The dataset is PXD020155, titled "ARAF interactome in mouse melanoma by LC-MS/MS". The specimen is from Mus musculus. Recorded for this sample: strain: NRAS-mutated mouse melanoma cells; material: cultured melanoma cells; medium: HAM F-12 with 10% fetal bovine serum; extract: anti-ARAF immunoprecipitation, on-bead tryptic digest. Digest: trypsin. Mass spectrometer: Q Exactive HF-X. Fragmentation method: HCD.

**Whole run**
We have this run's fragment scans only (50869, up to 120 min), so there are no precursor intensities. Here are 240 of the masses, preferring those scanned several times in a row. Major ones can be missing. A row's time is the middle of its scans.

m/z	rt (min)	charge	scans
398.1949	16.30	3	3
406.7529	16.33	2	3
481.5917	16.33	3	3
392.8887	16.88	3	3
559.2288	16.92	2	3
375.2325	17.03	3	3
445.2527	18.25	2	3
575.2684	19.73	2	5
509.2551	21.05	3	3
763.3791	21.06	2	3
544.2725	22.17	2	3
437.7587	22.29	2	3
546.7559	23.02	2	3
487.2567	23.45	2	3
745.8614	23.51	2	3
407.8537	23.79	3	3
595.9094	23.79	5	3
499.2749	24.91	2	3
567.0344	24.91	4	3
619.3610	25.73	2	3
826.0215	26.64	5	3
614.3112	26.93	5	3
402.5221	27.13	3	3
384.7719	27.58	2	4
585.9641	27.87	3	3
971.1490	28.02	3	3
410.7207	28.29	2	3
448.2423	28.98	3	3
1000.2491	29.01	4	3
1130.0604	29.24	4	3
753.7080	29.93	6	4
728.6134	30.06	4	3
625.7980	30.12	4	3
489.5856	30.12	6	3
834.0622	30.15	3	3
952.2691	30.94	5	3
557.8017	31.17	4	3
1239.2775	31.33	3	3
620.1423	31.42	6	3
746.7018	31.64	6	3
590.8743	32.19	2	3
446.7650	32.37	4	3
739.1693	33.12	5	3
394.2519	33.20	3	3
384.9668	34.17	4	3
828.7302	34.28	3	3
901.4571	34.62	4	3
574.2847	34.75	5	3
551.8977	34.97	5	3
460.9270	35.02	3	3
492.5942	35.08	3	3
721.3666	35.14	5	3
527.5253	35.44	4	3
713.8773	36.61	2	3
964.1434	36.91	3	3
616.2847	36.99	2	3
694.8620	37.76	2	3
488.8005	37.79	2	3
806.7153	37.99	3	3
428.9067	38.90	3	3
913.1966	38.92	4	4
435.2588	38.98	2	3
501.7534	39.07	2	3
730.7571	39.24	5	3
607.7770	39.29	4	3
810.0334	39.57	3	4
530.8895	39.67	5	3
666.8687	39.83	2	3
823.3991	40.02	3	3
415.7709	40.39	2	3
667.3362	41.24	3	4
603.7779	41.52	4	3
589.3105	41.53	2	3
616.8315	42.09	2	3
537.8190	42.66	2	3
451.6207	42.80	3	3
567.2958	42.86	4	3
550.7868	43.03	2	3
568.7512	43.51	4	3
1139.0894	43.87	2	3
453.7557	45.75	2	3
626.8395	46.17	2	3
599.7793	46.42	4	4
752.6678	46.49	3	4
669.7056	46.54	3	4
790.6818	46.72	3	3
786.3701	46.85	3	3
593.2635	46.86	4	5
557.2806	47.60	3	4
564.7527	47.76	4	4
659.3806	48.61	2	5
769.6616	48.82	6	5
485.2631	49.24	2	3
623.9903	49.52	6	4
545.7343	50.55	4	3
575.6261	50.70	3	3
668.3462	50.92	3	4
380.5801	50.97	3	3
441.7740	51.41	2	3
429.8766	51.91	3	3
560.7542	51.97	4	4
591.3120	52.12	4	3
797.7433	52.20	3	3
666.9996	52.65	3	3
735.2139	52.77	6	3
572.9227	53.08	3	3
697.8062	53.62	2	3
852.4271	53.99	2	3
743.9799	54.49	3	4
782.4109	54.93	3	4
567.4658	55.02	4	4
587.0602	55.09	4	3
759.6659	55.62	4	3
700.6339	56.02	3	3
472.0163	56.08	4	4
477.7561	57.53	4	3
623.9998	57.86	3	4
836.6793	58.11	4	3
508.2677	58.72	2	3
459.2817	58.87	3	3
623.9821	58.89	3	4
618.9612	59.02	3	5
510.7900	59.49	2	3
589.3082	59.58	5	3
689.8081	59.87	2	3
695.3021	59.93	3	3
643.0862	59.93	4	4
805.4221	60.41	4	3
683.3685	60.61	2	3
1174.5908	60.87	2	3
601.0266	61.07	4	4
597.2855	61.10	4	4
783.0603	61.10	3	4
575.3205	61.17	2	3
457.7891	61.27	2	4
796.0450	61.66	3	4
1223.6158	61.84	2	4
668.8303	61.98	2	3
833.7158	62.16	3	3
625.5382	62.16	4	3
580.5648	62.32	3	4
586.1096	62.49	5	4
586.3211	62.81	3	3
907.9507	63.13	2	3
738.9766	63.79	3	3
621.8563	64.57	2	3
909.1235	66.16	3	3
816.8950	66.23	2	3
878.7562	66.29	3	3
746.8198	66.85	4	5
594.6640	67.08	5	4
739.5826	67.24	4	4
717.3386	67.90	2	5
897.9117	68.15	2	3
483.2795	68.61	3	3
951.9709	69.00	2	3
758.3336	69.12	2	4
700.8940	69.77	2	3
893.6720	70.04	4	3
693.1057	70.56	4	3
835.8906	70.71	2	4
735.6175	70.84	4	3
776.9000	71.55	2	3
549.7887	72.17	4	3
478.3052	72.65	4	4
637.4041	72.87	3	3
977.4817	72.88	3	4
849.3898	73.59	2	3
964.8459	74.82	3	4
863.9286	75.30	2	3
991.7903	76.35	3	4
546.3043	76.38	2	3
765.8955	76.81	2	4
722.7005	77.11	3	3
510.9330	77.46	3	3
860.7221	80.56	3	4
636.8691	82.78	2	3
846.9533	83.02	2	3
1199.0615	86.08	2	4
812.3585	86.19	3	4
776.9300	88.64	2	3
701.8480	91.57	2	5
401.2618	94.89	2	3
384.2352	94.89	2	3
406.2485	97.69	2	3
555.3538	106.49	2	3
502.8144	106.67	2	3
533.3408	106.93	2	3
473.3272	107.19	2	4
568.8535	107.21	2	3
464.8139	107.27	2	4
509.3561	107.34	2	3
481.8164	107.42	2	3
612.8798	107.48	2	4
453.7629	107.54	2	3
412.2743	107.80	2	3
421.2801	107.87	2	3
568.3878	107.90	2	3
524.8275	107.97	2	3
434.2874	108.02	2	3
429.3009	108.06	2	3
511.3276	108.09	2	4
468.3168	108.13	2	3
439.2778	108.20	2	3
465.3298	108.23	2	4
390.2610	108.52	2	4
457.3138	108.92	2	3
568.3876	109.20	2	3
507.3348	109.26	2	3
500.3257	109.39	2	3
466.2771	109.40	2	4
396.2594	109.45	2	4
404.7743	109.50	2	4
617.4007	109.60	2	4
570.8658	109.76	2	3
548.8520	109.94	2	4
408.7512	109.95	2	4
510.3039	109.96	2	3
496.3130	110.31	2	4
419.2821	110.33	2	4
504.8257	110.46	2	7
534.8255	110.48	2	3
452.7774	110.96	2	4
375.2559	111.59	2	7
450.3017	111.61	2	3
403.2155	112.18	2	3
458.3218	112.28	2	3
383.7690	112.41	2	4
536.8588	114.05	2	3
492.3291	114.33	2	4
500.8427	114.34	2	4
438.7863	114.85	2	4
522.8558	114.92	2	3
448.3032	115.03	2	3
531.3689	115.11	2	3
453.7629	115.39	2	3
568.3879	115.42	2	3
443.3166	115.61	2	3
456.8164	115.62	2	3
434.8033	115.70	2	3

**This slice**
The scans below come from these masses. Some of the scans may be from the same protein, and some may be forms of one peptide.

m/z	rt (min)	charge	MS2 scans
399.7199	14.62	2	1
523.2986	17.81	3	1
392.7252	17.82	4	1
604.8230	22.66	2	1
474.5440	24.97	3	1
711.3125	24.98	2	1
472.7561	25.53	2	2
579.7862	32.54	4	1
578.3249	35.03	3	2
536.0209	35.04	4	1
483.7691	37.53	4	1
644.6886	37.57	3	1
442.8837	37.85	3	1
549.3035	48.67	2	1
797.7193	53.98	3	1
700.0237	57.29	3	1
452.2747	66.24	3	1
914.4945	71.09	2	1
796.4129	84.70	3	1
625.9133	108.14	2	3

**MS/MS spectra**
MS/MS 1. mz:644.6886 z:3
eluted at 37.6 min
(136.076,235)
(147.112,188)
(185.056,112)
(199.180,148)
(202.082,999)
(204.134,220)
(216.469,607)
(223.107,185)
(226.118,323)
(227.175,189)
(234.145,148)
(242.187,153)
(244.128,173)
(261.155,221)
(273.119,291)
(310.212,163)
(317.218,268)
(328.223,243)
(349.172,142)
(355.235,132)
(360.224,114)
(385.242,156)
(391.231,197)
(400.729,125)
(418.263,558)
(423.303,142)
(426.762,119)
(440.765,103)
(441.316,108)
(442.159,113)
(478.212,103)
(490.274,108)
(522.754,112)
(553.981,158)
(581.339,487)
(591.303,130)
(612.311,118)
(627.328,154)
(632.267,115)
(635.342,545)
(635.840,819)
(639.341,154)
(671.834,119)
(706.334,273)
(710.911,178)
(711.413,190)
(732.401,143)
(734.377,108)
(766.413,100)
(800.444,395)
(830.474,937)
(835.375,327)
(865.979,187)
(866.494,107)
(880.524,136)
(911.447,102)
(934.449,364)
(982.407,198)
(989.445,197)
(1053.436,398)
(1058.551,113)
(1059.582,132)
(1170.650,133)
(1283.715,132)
Best match: SNAPAAHLEIKPDELAKK
Match probability: 0.90
Other possibilities: n/a
From: SPATS2-like protein (Spats2l, Q91WJ7)
Peaks accounted for: y1+ = 147.112, b2-NH3+ = 185.056, b2+ = 202.082, b3+ = 273.119, y7++ = 400.729, y4-H2O+ = 441.316, internal-PAAHL = 490.274, y15+++ = 553.981, b7-NH3+ = 632.267, y12++ = 710.911, y12++ isotope = 711.413, y7+ = 800.444, y15++ = 830.474, y16++ = 865.979

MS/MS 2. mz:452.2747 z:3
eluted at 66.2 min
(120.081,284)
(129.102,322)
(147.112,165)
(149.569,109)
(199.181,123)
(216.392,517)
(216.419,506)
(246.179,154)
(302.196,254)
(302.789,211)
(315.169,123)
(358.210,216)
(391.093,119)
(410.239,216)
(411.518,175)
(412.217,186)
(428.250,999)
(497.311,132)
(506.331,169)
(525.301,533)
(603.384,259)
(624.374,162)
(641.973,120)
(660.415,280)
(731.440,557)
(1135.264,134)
Best match: DAKIPVAGPFLVK
Match probability: 0.99
Other possibilities: n/a
From: Insulin-like growth factor 2 mRNA-binding protein 3 (Igf2bp3, Q9CPN8)
Peaks accounted for: Imm-F = 120.081, y1-H2O+ = 129.102, y1+ = 147.112, y2+ = 246.179, y5++ = 302.196, b3+ = 315.169, internal-PFL = 358.210, b4-H2O+ = 410.239, b4+ = 428.250, y4+ = 506.331, b5+ = 525.301, y5+ = 603.384, b6+ = 624.374, y6+ = 660.415, y7+ = 731.440

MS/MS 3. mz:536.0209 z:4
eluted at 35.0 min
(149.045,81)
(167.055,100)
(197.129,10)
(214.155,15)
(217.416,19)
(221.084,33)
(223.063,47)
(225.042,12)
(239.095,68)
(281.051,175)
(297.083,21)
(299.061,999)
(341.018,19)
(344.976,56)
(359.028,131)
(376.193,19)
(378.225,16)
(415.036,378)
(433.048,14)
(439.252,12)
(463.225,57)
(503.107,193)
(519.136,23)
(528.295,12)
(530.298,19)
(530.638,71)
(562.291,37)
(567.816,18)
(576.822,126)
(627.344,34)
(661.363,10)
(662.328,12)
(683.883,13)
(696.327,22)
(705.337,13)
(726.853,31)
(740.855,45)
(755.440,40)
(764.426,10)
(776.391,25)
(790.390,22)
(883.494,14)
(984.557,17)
Best match: [-17.0265]-QLVGLNMDPVVCVEVGDDKK
Match probability: 0.60
Other possibilities: n/a
From: Otoferlin (Otof, Q9ESF1), if the peptide is right
Peaks accounted for: a2+ = 197.129, y5+ = 562.291, y6+ = 661.363, y7+ = 790.390

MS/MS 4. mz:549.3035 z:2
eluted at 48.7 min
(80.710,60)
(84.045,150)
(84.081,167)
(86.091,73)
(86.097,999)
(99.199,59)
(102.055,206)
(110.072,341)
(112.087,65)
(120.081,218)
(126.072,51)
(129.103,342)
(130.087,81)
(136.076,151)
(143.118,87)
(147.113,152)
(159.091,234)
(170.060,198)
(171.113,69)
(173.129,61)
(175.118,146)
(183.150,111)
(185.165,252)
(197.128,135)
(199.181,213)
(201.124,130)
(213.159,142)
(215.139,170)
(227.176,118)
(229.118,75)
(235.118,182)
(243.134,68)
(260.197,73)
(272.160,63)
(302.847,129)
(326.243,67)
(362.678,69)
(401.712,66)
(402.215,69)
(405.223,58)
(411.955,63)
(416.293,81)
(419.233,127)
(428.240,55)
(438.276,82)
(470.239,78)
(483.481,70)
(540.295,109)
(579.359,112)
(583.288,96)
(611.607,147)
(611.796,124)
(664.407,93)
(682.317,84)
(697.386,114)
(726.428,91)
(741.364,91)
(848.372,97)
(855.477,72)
Best match: ELEFYLRK
Match probability: 0.98
Other possibilities: n/a
From: Small ribosomal subunit protein eS8 (Rps8, P62242)
Peaks accounted for: Imm-E-H2O = 84.045, Imm-K-NH3 = 84.081, Imm-L/I = 86.097, a1+ = 102.055, Imm-R-NH3 = 112.087, Imm-F = 120.081, y1-H2O+ = 129.103, y1-NH3+ = 130.087, Imm-Y = 136.076, y1+ = 147.113, a2+ = 215.139, b2+ = 243.134, y3+ = 416.293, y6-H2O++ = 419.233, y6++ = 428.240, prec-H2O++ = 540.295, y4+ = 579.359, b5+ = 682.317, y5+ = 726.428, y6+ = 855.477

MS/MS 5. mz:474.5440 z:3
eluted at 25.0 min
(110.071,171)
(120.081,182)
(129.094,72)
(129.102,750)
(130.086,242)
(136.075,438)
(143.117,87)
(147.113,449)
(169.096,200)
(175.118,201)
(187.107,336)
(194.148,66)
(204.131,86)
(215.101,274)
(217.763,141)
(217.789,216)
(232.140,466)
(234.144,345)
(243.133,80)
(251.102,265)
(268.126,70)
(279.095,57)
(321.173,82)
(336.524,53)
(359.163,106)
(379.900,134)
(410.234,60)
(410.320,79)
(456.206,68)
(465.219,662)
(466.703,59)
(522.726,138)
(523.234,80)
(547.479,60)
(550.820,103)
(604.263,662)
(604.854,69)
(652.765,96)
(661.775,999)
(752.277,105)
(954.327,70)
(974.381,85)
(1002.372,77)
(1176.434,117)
Best match: VDYDSRDYSSSK
Match probability: 0.99
Other possibilities: n/a
From: E3 ubiquitin-protein ligase RBBP6 (Rbbp6, P97868)
Peaks accounted for: y1-H2O+ = 129.102, y1-NH3+ = 130.086, Imm-Y = 136.075, y1+ = 147.113, a2+ = 187.107, b2+ = 215.101, y2+ = 234.144, internal-YS = 251.102, internal-DY = 279.095, y3+ = 321.173, internal-DSR = 359.163, y8-H2O++ = 456.206, y8++ = 465.219, y9++ = 522.726, y10++ = 604.263, y11-H2O++ = 652.765, y11++ = 661.775

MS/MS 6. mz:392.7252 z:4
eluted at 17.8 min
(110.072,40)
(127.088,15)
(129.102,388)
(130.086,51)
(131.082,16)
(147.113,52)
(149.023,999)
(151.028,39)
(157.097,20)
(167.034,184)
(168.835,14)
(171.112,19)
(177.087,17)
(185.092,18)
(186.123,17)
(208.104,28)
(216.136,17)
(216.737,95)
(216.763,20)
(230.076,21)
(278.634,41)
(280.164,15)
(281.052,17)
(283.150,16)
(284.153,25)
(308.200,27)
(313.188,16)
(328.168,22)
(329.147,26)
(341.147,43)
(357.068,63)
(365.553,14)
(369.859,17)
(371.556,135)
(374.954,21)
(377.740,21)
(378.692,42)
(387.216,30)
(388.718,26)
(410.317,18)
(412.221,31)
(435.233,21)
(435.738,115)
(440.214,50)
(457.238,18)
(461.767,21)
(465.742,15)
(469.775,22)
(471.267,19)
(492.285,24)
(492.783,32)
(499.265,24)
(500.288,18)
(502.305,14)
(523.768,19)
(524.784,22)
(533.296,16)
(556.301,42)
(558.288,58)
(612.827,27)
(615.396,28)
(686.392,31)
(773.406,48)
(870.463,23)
Best match: KDNVLKPSKGPQEK
Match probability: 0.90
Other possibilities: n/a
From: E3 ubiquitin-protein ligase RBBP6 (Rbbp6, P97868)
Peaks accounted for: y1-H2O+ = 129.102, y1-NH3+ = 130.086, y1+ = 147.113, a2+ = 216.136, b3-NH3+ = 341.147, y7-NH3++ = 378.692, y7++ = 387.216, y8++ = 435.738, b4-NH3+ = 440.214, b4+ = 457.238, y5+ = 558.288, y6+ = 686.392, y7+ = 773.406, y8+ = 870.463

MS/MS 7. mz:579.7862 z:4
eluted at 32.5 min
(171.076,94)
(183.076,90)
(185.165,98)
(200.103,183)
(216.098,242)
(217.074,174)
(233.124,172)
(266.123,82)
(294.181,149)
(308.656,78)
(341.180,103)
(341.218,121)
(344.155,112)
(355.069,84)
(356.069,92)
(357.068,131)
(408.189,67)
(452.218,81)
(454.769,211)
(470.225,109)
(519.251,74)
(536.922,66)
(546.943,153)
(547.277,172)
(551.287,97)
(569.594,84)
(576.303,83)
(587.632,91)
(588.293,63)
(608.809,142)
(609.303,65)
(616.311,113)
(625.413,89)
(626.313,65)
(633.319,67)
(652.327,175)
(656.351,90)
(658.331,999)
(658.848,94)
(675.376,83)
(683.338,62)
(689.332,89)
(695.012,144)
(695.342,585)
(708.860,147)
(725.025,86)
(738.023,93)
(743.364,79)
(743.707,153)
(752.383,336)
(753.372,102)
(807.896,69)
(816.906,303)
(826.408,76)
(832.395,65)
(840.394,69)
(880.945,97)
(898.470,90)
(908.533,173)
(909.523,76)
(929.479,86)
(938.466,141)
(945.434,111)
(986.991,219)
Best match: SGAQPDKESTVDRLSEQGHFK
Match probability: 0.99
Other possibilities: n/a
From: E3 ubiquitin-protein ligase RBBP6 (Rbbp6, P97868)
Peaks accounted for: internal-AQ = 200.103, b3+ = 216.098, y2+ = 294.181, internal-PDK = 341.180, b4+ = 344.155, y7-NH3++ = 408.189, internal-PDKE = 470.225, y9++ = 551.287, y15+++ = 587.632, y10++ = 608.809, y5+ = 616.311, y11++ = 658.331, y12++ = 708.860, y13-H2O++ = 743.364, y20+++ = 743.707, y13++ = 752.383, y14-H2O++ = 807.896, y14++ = 816.906, y7+ = 832.395, y15++ = 880.945, y16++ = 938.466, y17++ = 986.991

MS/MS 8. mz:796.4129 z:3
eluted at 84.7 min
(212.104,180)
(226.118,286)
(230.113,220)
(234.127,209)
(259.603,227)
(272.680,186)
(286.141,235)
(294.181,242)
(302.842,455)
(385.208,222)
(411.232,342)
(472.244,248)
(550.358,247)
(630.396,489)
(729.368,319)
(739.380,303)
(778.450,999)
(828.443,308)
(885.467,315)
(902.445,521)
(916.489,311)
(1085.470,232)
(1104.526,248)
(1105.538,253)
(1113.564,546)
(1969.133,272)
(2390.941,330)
Best match: KEDVGTVVGIDLGTTYSCVGVFK
Match probability: 0.90
Other possibilities: n/a
From: Endoplasmic reticulum chaperone BiP (Hspa5, P20029)
Peaks accounted for: internal-GID = 286.141, y2+ = 294.181, internal-VGID = 385.208, b4+ = 472.244, b7+ = 729.368, y7+ = 739.380, b8+ = 828.443, b9+ = 885.467, y8+ = 902.445, y10+ = 1104.526, y10+ isotope = 1105.538, b11+ = 1113.564

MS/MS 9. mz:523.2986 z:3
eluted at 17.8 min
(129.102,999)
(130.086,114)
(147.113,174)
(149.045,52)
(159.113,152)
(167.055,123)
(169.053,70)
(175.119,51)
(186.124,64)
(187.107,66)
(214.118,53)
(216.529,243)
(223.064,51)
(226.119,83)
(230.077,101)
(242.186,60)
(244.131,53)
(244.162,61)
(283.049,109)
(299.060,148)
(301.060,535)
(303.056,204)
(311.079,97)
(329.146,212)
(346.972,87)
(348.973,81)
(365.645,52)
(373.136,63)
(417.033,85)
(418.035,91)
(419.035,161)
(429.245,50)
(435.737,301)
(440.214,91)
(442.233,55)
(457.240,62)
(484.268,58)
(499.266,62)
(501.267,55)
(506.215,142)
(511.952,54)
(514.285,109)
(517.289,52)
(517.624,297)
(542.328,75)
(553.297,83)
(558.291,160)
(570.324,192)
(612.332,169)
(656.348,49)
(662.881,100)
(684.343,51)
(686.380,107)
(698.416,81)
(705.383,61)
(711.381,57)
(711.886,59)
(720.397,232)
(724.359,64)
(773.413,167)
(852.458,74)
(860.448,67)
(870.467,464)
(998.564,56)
Same neutral mass as scan 6, at another charge and at about the same time. The peaks in common include that scan's b4+, y1+, y5+, y6+, y7+, y8+ and y8++.
Best match: KDNVLKPSKGPQEK
Match probability: 0.99
Other possibilities: n/a
From: E3 ubiquitin-protein ligase RBBP6 (Rbbp6, P97868)
Peaks accounted for: y1-H2O+ = 129.102, y1-NH3+ = 130.086, y1+ = 147.113, b2-H2O+ = 226.119, b2+ = 244.131, internal-DNV = 329.146, a4+ = 429.245, y8++ = 435.737, b4-NH3+ = 440.214, internal-DNVL = 442.233, b4+ = 457.240, y4+ = 501.267, prec-H2O+++ = 517.289, prec-NH3+++ = 517.624, a5+ = 542.328, b5-NH3+ = 553.297, y5+ = 558.291, b5+ = 570.324, y12++ = 662.881, y6+ = 686.380, b6+ = 698.416, b13++ = 711.381, y13-NH3++ = 711.886, y13++ = 720.397, y7+ = 773.413, y8-H2O+ = 852.458, y8+ = 870.467, y9+ = 998.564

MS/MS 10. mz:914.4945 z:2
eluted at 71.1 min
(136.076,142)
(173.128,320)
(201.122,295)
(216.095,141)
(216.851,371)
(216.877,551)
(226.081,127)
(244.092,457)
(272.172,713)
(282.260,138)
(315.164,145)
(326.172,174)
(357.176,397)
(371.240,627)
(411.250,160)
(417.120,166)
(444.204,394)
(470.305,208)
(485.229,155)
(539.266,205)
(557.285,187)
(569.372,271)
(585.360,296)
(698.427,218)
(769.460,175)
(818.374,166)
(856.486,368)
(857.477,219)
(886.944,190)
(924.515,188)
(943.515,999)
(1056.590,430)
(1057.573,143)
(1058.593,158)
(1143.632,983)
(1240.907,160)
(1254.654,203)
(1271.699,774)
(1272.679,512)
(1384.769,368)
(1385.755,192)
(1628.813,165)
Best match: TVNELQSLSSAEVVVPR
Match probability: 0.99
Other possibilities: n/a
From: Insulin-like growth factor 2 mRNA-binding protein 3 (Igf2bp3, Q9CPN8)
Peaks accounted for: a2+ = 173.128, b2+ = 201.122, internal-QS = 216.095, internal-NE-H2O = 226.081, internal-NE = 244.092, y2+ = 272.172, b3+ = 315.164, internal-NEL = 357.176, y3+ = 371.240, b4+ = 444.204, y4+ = 470.305, internal-NELQ = 485.229, b5+ = 557.285, y5+ = 569.372, y6+ = 698.427, y7+ = 769.460, y8+ = 856.486, y9+ = 943.515, y10+ = 1056.590, y11+ = 1143.632, y12-NH3+ = 1254.654, y12+ = 1271.699, y13+ = 1384.769

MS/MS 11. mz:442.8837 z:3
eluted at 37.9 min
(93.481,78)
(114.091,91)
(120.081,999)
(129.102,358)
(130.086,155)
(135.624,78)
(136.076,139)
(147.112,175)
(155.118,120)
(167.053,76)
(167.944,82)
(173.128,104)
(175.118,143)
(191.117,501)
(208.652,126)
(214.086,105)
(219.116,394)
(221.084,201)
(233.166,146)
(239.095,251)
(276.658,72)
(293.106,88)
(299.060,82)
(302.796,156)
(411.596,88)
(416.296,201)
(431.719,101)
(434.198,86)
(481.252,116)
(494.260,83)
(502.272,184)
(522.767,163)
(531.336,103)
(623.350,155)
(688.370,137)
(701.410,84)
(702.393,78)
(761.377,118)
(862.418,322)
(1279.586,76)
Best match: AFM[+15.9949]VTDDDIRK
Match probability: 0.99
Other possibilities: n/a
From: Methyl-CpG-binding domain protein 3 (Mbd3, Q9Z2D8)
Peaks accounted for: Imm-F = 120.081, y1-H2O+ = 129.102, y1-NH3+ = 130.086, y1+ = 147.112, a2+ = 191.117, y3++ = 208.652, b2+ = 219.116, y3+ = 416.296, y7++ = 431.719, y8++ = 481.252, y6+ = 761.377, y7+ = 862.418

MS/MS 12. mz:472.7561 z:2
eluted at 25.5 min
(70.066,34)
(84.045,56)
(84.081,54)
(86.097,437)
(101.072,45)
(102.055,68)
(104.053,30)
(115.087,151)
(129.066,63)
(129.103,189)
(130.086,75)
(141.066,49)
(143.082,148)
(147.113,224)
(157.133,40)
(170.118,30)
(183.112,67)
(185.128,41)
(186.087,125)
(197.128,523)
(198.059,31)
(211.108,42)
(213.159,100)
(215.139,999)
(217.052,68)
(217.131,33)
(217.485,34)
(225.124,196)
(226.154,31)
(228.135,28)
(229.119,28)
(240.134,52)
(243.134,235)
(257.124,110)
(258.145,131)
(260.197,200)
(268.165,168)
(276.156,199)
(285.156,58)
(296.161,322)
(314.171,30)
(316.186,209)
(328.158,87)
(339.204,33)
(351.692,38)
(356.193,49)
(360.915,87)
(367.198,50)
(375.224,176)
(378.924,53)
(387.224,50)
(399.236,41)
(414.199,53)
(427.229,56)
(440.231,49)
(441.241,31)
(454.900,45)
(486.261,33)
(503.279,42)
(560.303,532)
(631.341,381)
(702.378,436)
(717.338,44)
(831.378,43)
Best match: ELAAGQVEK
Match probability: 0.99
Other possibilities: n/a
From: E3 ubiquitin-protein ligase RBBP6 (Rbbp6, P97868)
Peaks accounted for: Imm-E-H2O = 84.045, Imm-K-NH3 = 84.081, Imm-L/I = 86.097, Imm-Q = 101.072, a1+ = 102.055, internal-AA-CO = 115.087, internal-AG = 129.066, y1-H2O+ = 129.103, y1-NH3+ = 130.086, internal-AA = 143.082, y1+ = 147.113, internal-LA-CO = 157.133, internal-LA = 185.128, internal-GQ = 186.087, internal-VE-H2O = 211.108, a2+ = 215.139, b2-H2O+ = 225.124, internal-QV = 228.135, internal-VE = 229.119, b2+ = 243.134, internal-AGQ = 257.124, y2-H2O+ = 258.145, y2+ = 276.156, internal-GQV = 285.156, b3-H2O+ = 296.161, b3+ = 314.171, internal-AAGQ = 328.158, y7++ = 351.692, internal-AGQV = 356.193, b4-H2O+ = 367.198, y3+ = 375.224, internal-GQVE = 414.199, y4+ = 503.279, y5+ = 560.303, y6+ = 631.341, y7+ = 702.378

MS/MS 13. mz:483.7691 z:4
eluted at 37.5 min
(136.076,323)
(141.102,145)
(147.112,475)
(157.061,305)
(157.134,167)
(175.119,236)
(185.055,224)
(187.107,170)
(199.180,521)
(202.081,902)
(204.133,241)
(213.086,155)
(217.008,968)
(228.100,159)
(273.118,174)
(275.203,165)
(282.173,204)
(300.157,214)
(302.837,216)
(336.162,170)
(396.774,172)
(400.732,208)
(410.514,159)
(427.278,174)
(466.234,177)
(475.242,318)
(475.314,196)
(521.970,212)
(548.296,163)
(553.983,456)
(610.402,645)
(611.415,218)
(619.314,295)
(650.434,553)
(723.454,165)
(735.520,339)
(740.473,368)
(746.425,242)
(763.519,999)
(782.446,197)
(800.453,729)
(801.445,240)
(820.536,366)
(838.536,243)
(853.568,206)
The same neutral mass as scan 1, in a different charge state and at about the same time. The peaks in common include scan 1's b2+, b3+, y1+, y7+, y7++ and y15+++.
Best match: SNAPAAHLEIKPDELAKK
Match probability: 0.90
Other possibilities: n/a
From: SPATS2-like protein (Spats2l, Q91WJ7)
Peaks accounted for: y1+ = 147.112, b2-NH3+ = 185.055, b2+ = 202.081, b3+ = 273.118, y2+ = 275.203, y7++ = 400.732, y15+++ = 553.983, internal-PAAHLE = 619.314, y13++ = 746.425, y7-H2O+ = 782.446, y7+ = 800.453

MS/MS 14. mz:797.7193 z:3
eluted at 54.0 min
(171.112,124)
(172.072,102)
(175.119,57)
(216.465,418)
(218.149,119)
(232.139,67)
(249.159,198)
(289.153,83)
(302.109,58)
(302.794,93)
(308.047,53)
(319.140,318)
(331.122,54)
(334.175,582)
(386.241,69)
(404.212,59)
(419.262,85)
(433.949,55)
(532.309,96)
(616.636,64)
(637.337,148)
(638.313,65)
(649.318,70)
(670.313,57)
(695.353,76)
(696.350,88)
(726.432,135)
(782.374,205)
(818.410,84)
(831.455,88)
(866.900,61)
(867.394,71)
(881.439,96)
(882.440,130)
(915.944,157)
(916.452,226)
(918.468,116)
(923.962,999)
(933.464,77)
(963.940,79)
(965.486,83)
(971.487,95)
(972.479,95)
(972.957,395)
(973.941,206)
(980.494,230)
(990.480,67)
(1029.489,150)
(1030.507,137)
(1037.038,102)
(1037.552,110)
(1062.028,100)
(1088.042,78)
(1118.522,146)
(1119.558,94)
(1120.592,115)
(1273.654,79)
Best match: VAYIPDETAAQQNPS[+79.9663]PQLRGR
Match probability: 0.85
Other possibilities: n/a
From: Insulin-like growth factor 2 mRNA-binding protein 3 (Igf2bp3, Q9CPN8)
Peaks accounted for: b2+ = 171.112, y1+ = 175.119, y2+ = 232.139, b3+ = 334.175, y6+ = 726.432, y15++ = 866.900, y17-H3PO4++ = 923.962, y17-H2O++ = 963.940, y8-H2O+ = 972.479, y17++ = 972.957, y18-H3PO4++ = 980.494, y8+ = 990.480, y18++ = 1029.489, y19-H3PO4++ = 1062.028

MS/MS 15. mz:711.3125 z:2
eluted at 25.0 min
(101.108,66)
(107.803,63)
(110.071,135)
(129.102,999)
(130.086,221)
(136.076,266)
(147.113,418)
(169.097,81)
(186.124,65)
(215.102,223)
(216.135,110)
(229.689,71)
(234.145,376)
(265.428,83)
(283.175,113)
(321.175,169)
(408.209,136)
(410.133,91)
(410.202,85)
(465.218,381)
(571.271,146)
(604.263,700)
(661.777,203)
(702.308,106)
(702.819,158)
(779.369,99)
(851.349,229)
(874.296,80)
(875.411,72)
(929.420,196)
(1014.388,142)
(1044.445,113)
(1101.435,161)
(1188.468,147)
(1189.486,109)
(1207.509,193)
Same neutral mass as scan 5, at another charge and at about the same time. Recurring here: that scan's b2+, y1+, y2+, y3+, y8++, y10++ and y11++.
Best match: VDYDSRDYSSSK
Match probability: 0.99
Other possibilities: n/a
From: E3 ubiquitin-protein ligase RBBP6 (Rbbp6, P97868)
Peaks accounted for: Imm-K = 101.108, y1-H2O+ = 129.102, y1-NH3+ = 130.086, Imm-Y = 136.076, y1+ = 147.113, b2+ = 215.102, y2-H2O+ = 216.135, y2+ = 234.145, y3+ = 321.175, y4+ = 408.209, y8++ = 465.218, y5+ = 571.271, y10++ = 604.263, y11++ = 661.777, prec-H2O++ = 702.308, b7+ = 851.349, y8+ = 929.420, y9+ = 1044.445, b9+ = 1101.435, b10+ = 1188.468, y10+ = 1207.509

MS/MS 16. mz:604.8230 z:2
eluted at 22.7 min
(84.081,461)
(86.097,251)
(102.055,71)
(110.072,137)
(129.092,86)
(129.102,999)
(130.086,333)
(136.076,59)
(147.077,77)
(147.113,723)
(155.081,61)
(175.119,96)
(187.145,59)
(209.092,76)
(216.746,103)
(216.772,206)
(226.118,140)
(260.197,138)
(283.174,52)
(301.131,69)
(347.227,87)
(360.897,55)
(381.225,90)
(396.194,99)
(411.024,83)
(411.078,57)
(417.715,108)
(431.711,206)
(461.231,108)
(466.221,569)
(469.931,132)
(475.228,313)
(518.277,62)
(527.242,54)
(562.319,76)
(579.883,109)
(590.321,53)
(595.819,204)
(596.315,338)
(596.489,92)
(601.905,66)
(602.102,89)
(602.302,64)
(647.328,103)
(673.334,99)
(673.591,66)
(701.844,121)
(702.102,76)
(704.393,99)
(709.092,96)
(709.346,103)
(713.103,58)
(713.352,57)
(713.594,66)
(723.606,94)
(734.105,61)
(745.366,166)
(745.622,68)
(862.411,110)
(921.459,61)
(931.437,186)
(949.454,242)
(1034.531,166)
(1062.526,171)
Best match: [-17.0265]-QIRHESGASIK
Match probability: 0.99
Other possibilities: n/a
From: Heterogeneous nuclear ribonucleoprotein K (Hnrnpk, P61979)
Peaks accounted for: Imm-K-NH3 = 84.081, Imm-L/I = 86.097, Imm-E = 102.055, Imm-H = 110.072, y1-H2O+ = 129.102, y1-NH3+ = 130.086, y1+ = 147.113, y2+ = 260.197, y3+ = 347.227, b3+ = 381.225, b7++ = 396.194, b8++ = 431.711, b9-H2O++ = 466.221, b9++ = 475.228, b4+ = 518.277, y6+ = 562.319, prec-H2O++ = 595.819, prec-NH3++ = 596.315, b5+ = 647.328, b8+ = 862.411, a9+ = 921.459, b9-H2O+ = 931.437, b9+ = 949.454, a10+ = 1034.531, b10+ = 1062.526

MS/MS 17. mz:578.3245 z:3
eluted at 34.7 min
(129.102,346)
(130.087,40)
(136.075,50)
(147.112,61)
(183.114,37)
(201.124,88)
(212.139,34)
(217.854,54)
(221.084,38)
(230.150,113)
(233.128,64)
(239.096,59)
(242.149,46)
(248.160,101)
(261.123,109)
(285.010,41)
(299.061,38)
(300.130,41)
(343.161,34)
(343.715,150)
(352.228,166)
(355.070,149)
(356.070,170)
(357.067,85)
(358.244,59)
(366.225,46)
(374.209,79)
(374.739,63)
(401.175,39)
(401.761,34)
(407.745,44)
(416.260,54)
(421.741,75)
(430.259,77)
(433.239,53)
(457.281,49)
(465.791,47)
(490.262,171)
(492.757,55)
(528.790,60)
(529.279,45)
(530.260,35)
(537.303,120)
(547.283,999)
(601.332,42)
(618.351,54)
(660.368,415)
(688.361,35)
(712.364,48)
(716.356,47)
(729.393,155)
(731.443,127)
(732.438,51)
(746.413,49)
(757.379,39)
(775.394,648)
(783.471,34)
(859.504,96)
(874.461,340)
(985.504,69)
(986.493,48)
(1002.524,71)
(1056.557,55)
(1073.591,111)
Best match: KTKPYIQVDIGGGQTK
Match probability: 0.99
Other possibilities: n/a
From: Endoplasmic reticulum chaperone BiP (Hspa5, P20029)
Peaks accounted for: y1-H2O+ = 129.102, y1-NH3+ = 130.087, Imm-Y = 136.075, y1+ = 147.112, b2-H2O+ = 212.139, b2+ = 230.150, internal-PY-CO = 233.128, internal-IQ = 242.149, y2+ = 248.160, internal-PY = 261.123, internal-GGGQ = 300.130, internal-QVD = 343.161, b3+ = 358.244, b6++ = 366.225, internal-PYI = 374.209, b7-NH3++ = 421.741, b7++ = 430.259, y4+ = 433.239, y5+ = 490.262, y10-H2O++ = 492.757, b9-NH3++ = 528.790, y6-NH3+ = 530.260, b9++ = 537.303, y6+ = 547.283, b5-NH3+ = 601.332, y7+ = 660.368, y13++ = 688.361, internal-PYIQVD = 716.356, b6+ = 731.443, y8-H2O+ = 757.379, y8+ = 775.394, b7+ = 859.504, y9+ = 874.461, y10-NH3+ = 985.504, y10+ = 1002.524, b9-NH3+ = 1056.557, b9+ = 1073.591

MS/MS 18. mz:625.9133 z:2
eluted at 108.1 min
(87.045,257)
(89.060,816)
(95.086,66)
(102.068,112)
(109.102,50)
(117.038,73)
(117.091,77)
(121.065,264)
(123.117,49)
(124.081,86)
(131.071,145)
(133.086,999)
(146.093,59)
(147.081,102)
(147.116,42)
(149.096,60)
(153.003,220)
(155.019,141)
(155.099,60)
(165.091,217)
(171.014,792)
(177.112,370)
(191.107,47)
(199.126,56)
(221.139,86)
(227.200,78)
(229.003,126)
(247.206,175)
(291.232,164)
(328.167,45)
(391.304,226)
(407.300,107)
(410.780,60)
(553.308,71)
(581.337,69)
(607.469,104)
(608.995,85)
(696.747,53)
Best match: none found

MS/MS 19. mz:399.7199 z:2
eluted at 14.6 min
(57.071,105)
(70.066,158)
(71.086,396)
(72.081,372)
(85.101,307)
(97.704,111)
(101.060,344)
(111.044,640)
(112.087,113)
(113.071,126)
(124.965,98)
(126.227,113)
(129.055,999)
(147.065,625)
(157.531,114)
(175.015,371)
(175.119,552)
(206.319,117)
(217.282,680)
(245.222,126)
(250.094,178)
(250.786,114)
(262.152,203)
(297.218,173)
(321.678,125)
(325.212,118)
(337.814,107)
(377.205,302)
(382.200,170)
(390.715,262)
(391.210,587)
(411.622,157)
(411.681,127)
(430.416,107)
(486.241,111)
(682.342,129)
Best match: VGRSHSR
Match probability: 0.95
Other possibilities: n/a
From: Ataxin 2-like (Atxn2l, A0A0U1RPL0)
Peaks accounted for: Imm-V = 72.081, Imm-R-NH3 = 112.087, y1+ = 175.119, y2+ = 262.152, y5++ = 321.678, prec-H2O++ = 390.715, prec-NH3++ = 391.210, y4+ = 486.241, y6-NH3+ = 682.342

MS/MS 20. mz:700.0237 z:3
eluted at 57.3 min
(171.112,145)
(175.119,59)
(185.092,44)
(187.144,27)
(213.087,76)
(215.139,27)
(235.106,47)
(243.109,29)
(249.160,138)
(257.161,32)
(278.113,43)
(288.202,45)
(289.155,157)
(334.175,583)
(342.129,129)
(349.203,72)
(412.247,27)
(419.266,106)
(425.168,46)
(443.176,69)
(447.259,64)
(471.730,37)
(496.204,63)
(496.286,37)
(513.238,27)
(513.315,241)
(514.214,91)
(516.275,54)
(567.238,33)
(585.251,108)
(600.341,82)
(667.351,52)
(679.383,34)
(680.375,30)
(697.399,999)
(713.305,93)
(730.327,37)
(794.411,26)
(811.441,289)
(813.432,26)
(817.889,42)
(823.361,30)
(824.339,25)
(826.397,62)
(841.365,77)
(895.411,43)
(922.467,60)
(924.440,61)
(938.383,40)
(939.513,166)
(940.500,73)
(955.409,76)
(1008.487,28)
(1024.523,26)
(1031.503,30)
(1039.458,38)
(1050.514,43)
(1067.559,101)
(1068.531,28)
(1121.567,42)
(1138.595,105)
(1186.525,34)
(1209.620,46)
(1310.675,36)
Relative to scan 14, this peptide measures about 293.09 Da lighter. Shared peaks include scan 14's b2+, b3+ and y1+. Shifted by that mass, divided by the ion's charge: scan 14's y8+ to 697.399 (y6+ here), y17++ to 826.397 (y15++ here).
Best match: VAYIPDETAAQQNPSPQLR
Match probability: 0.99
Other possibilities: n/a
From: Insulin-like growth factor 2 mRNA-binding protein 3 (Igf2bp3, Q9CPN8)
Peaks accounted for: b2+ = 171.112, y1+ = 175.119, internal-PS = 185.092, internal-PD = 213.087, internal-AY = 235.106, internal-QN = 243.109, y4++ = 257.161, y2+ = 288.202, b3+ = 334.175, internal-PDE = 342.129, y6++ = 349.203, a4+ = 419.266, internal-PDET = 443.176, b4+ = 447.259, y4-NH3+ = 496.286, y4+ = 513.315, internal-PDETA = 514.214, internal-PDETAA = 585.251, y5+ = 600.341, y6-H2O+ = 679.383, y6-NH3+ = 680.375, y6+ = 697.399, y7-NH3+ = 794.411, y7+ = 811.441, y15-NH3++ = 817.889, y15++ = 826.397, y8-NH3+ = 922.467, b10+ = 1031.503, y9+ = 1067.559, y10-NH3+ = 1121.567, y10+ = 1138.595, y11+ = 1209.620, y12+ = 1310.675

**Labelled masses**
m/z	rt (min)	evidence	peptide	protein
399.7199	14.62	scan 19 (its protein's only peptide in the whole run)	VGRSHSR	Atxn2l (rests on one peptide)
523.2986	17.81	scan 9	KDNVLKPSKGPQEK	Rbbp6
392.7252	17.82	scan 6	KDNVLKPSKGPQEK	Rbbp6
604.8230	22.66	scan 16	[-17.0265]-QIRHESGASIK	Hnrnpk
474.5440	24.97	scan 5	VDYDSRDYSSSK	Rbbp6
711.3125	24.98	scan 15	VDYDSRDYSSSK	Rbbp6
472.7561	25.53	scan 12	ELAAGQVEK	Rbbp6
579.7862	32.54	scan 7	SGAQPDKESTVDRLSEQGHFK	Rbbp6
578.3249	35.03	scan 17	KTKPYIQVDIGGGQTK	Hspa5
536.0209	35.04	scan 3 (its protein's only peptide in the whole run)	[-17.0265]-QLVGLNMDPVVCVEVGDDKK (uncertain)	Otof, if the peptide is right (rests on one peptide)
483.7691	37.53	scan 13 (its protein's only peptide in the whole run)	SNAPAAHLEIKPDELAKK	Spats2l (rests on one peptide)
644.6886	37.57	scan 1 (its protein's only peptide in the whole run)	SNAPAAHLEIKPDELAKK	Spats2l (rests on one peptide)
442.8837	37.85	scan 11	AFM[+15.9949]VTDDDIRK	Mbd3
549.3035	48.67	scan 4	ELEFYLRK	Rps8
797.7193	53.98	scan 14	VAYIPDETAAQQNPS[+79.9663]PQLRGR	Igf2bp3
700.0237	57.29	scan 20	VAYIPDETAAQQNPSPQLR	Igf2bp3
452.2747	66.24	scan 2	DAKIPVAGPFLVK	Igf2bp3
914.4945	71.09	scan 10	TVNELQSLSSAEVVVPR	Igf2bp3
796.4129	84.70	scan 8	KEDVGTVVGIDLGTTYSCVGVFK	Hspa5
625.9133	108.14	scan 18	not assigned	-

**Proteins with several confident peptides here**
- Scans 2, 10, 14 and 20: 4 peptides of Insulin-like growth factor 2 mRNA-binding protein 3 (Igf2bp3, Q9CPN8). These scans cover residues 24-36, 151-171 and 509-525 of its 579 residues.
- Scans 5, 6, 7, 9, 12 and 15: 4 peptides of E3 ubiquitin-protein ligase RBBP6 (Rbbp6, P97868). These scans cover residues 1032-1045, 1422-1442, 1476-1487 and 1601-1609 of its 1790 residues.
- Scans 8 and 17: 2 peptides of Endoplasmic reticulum chaperone BiP (Hspa5, P20029). These scans cover residues 25-47 and 124-139 of its 655 residues.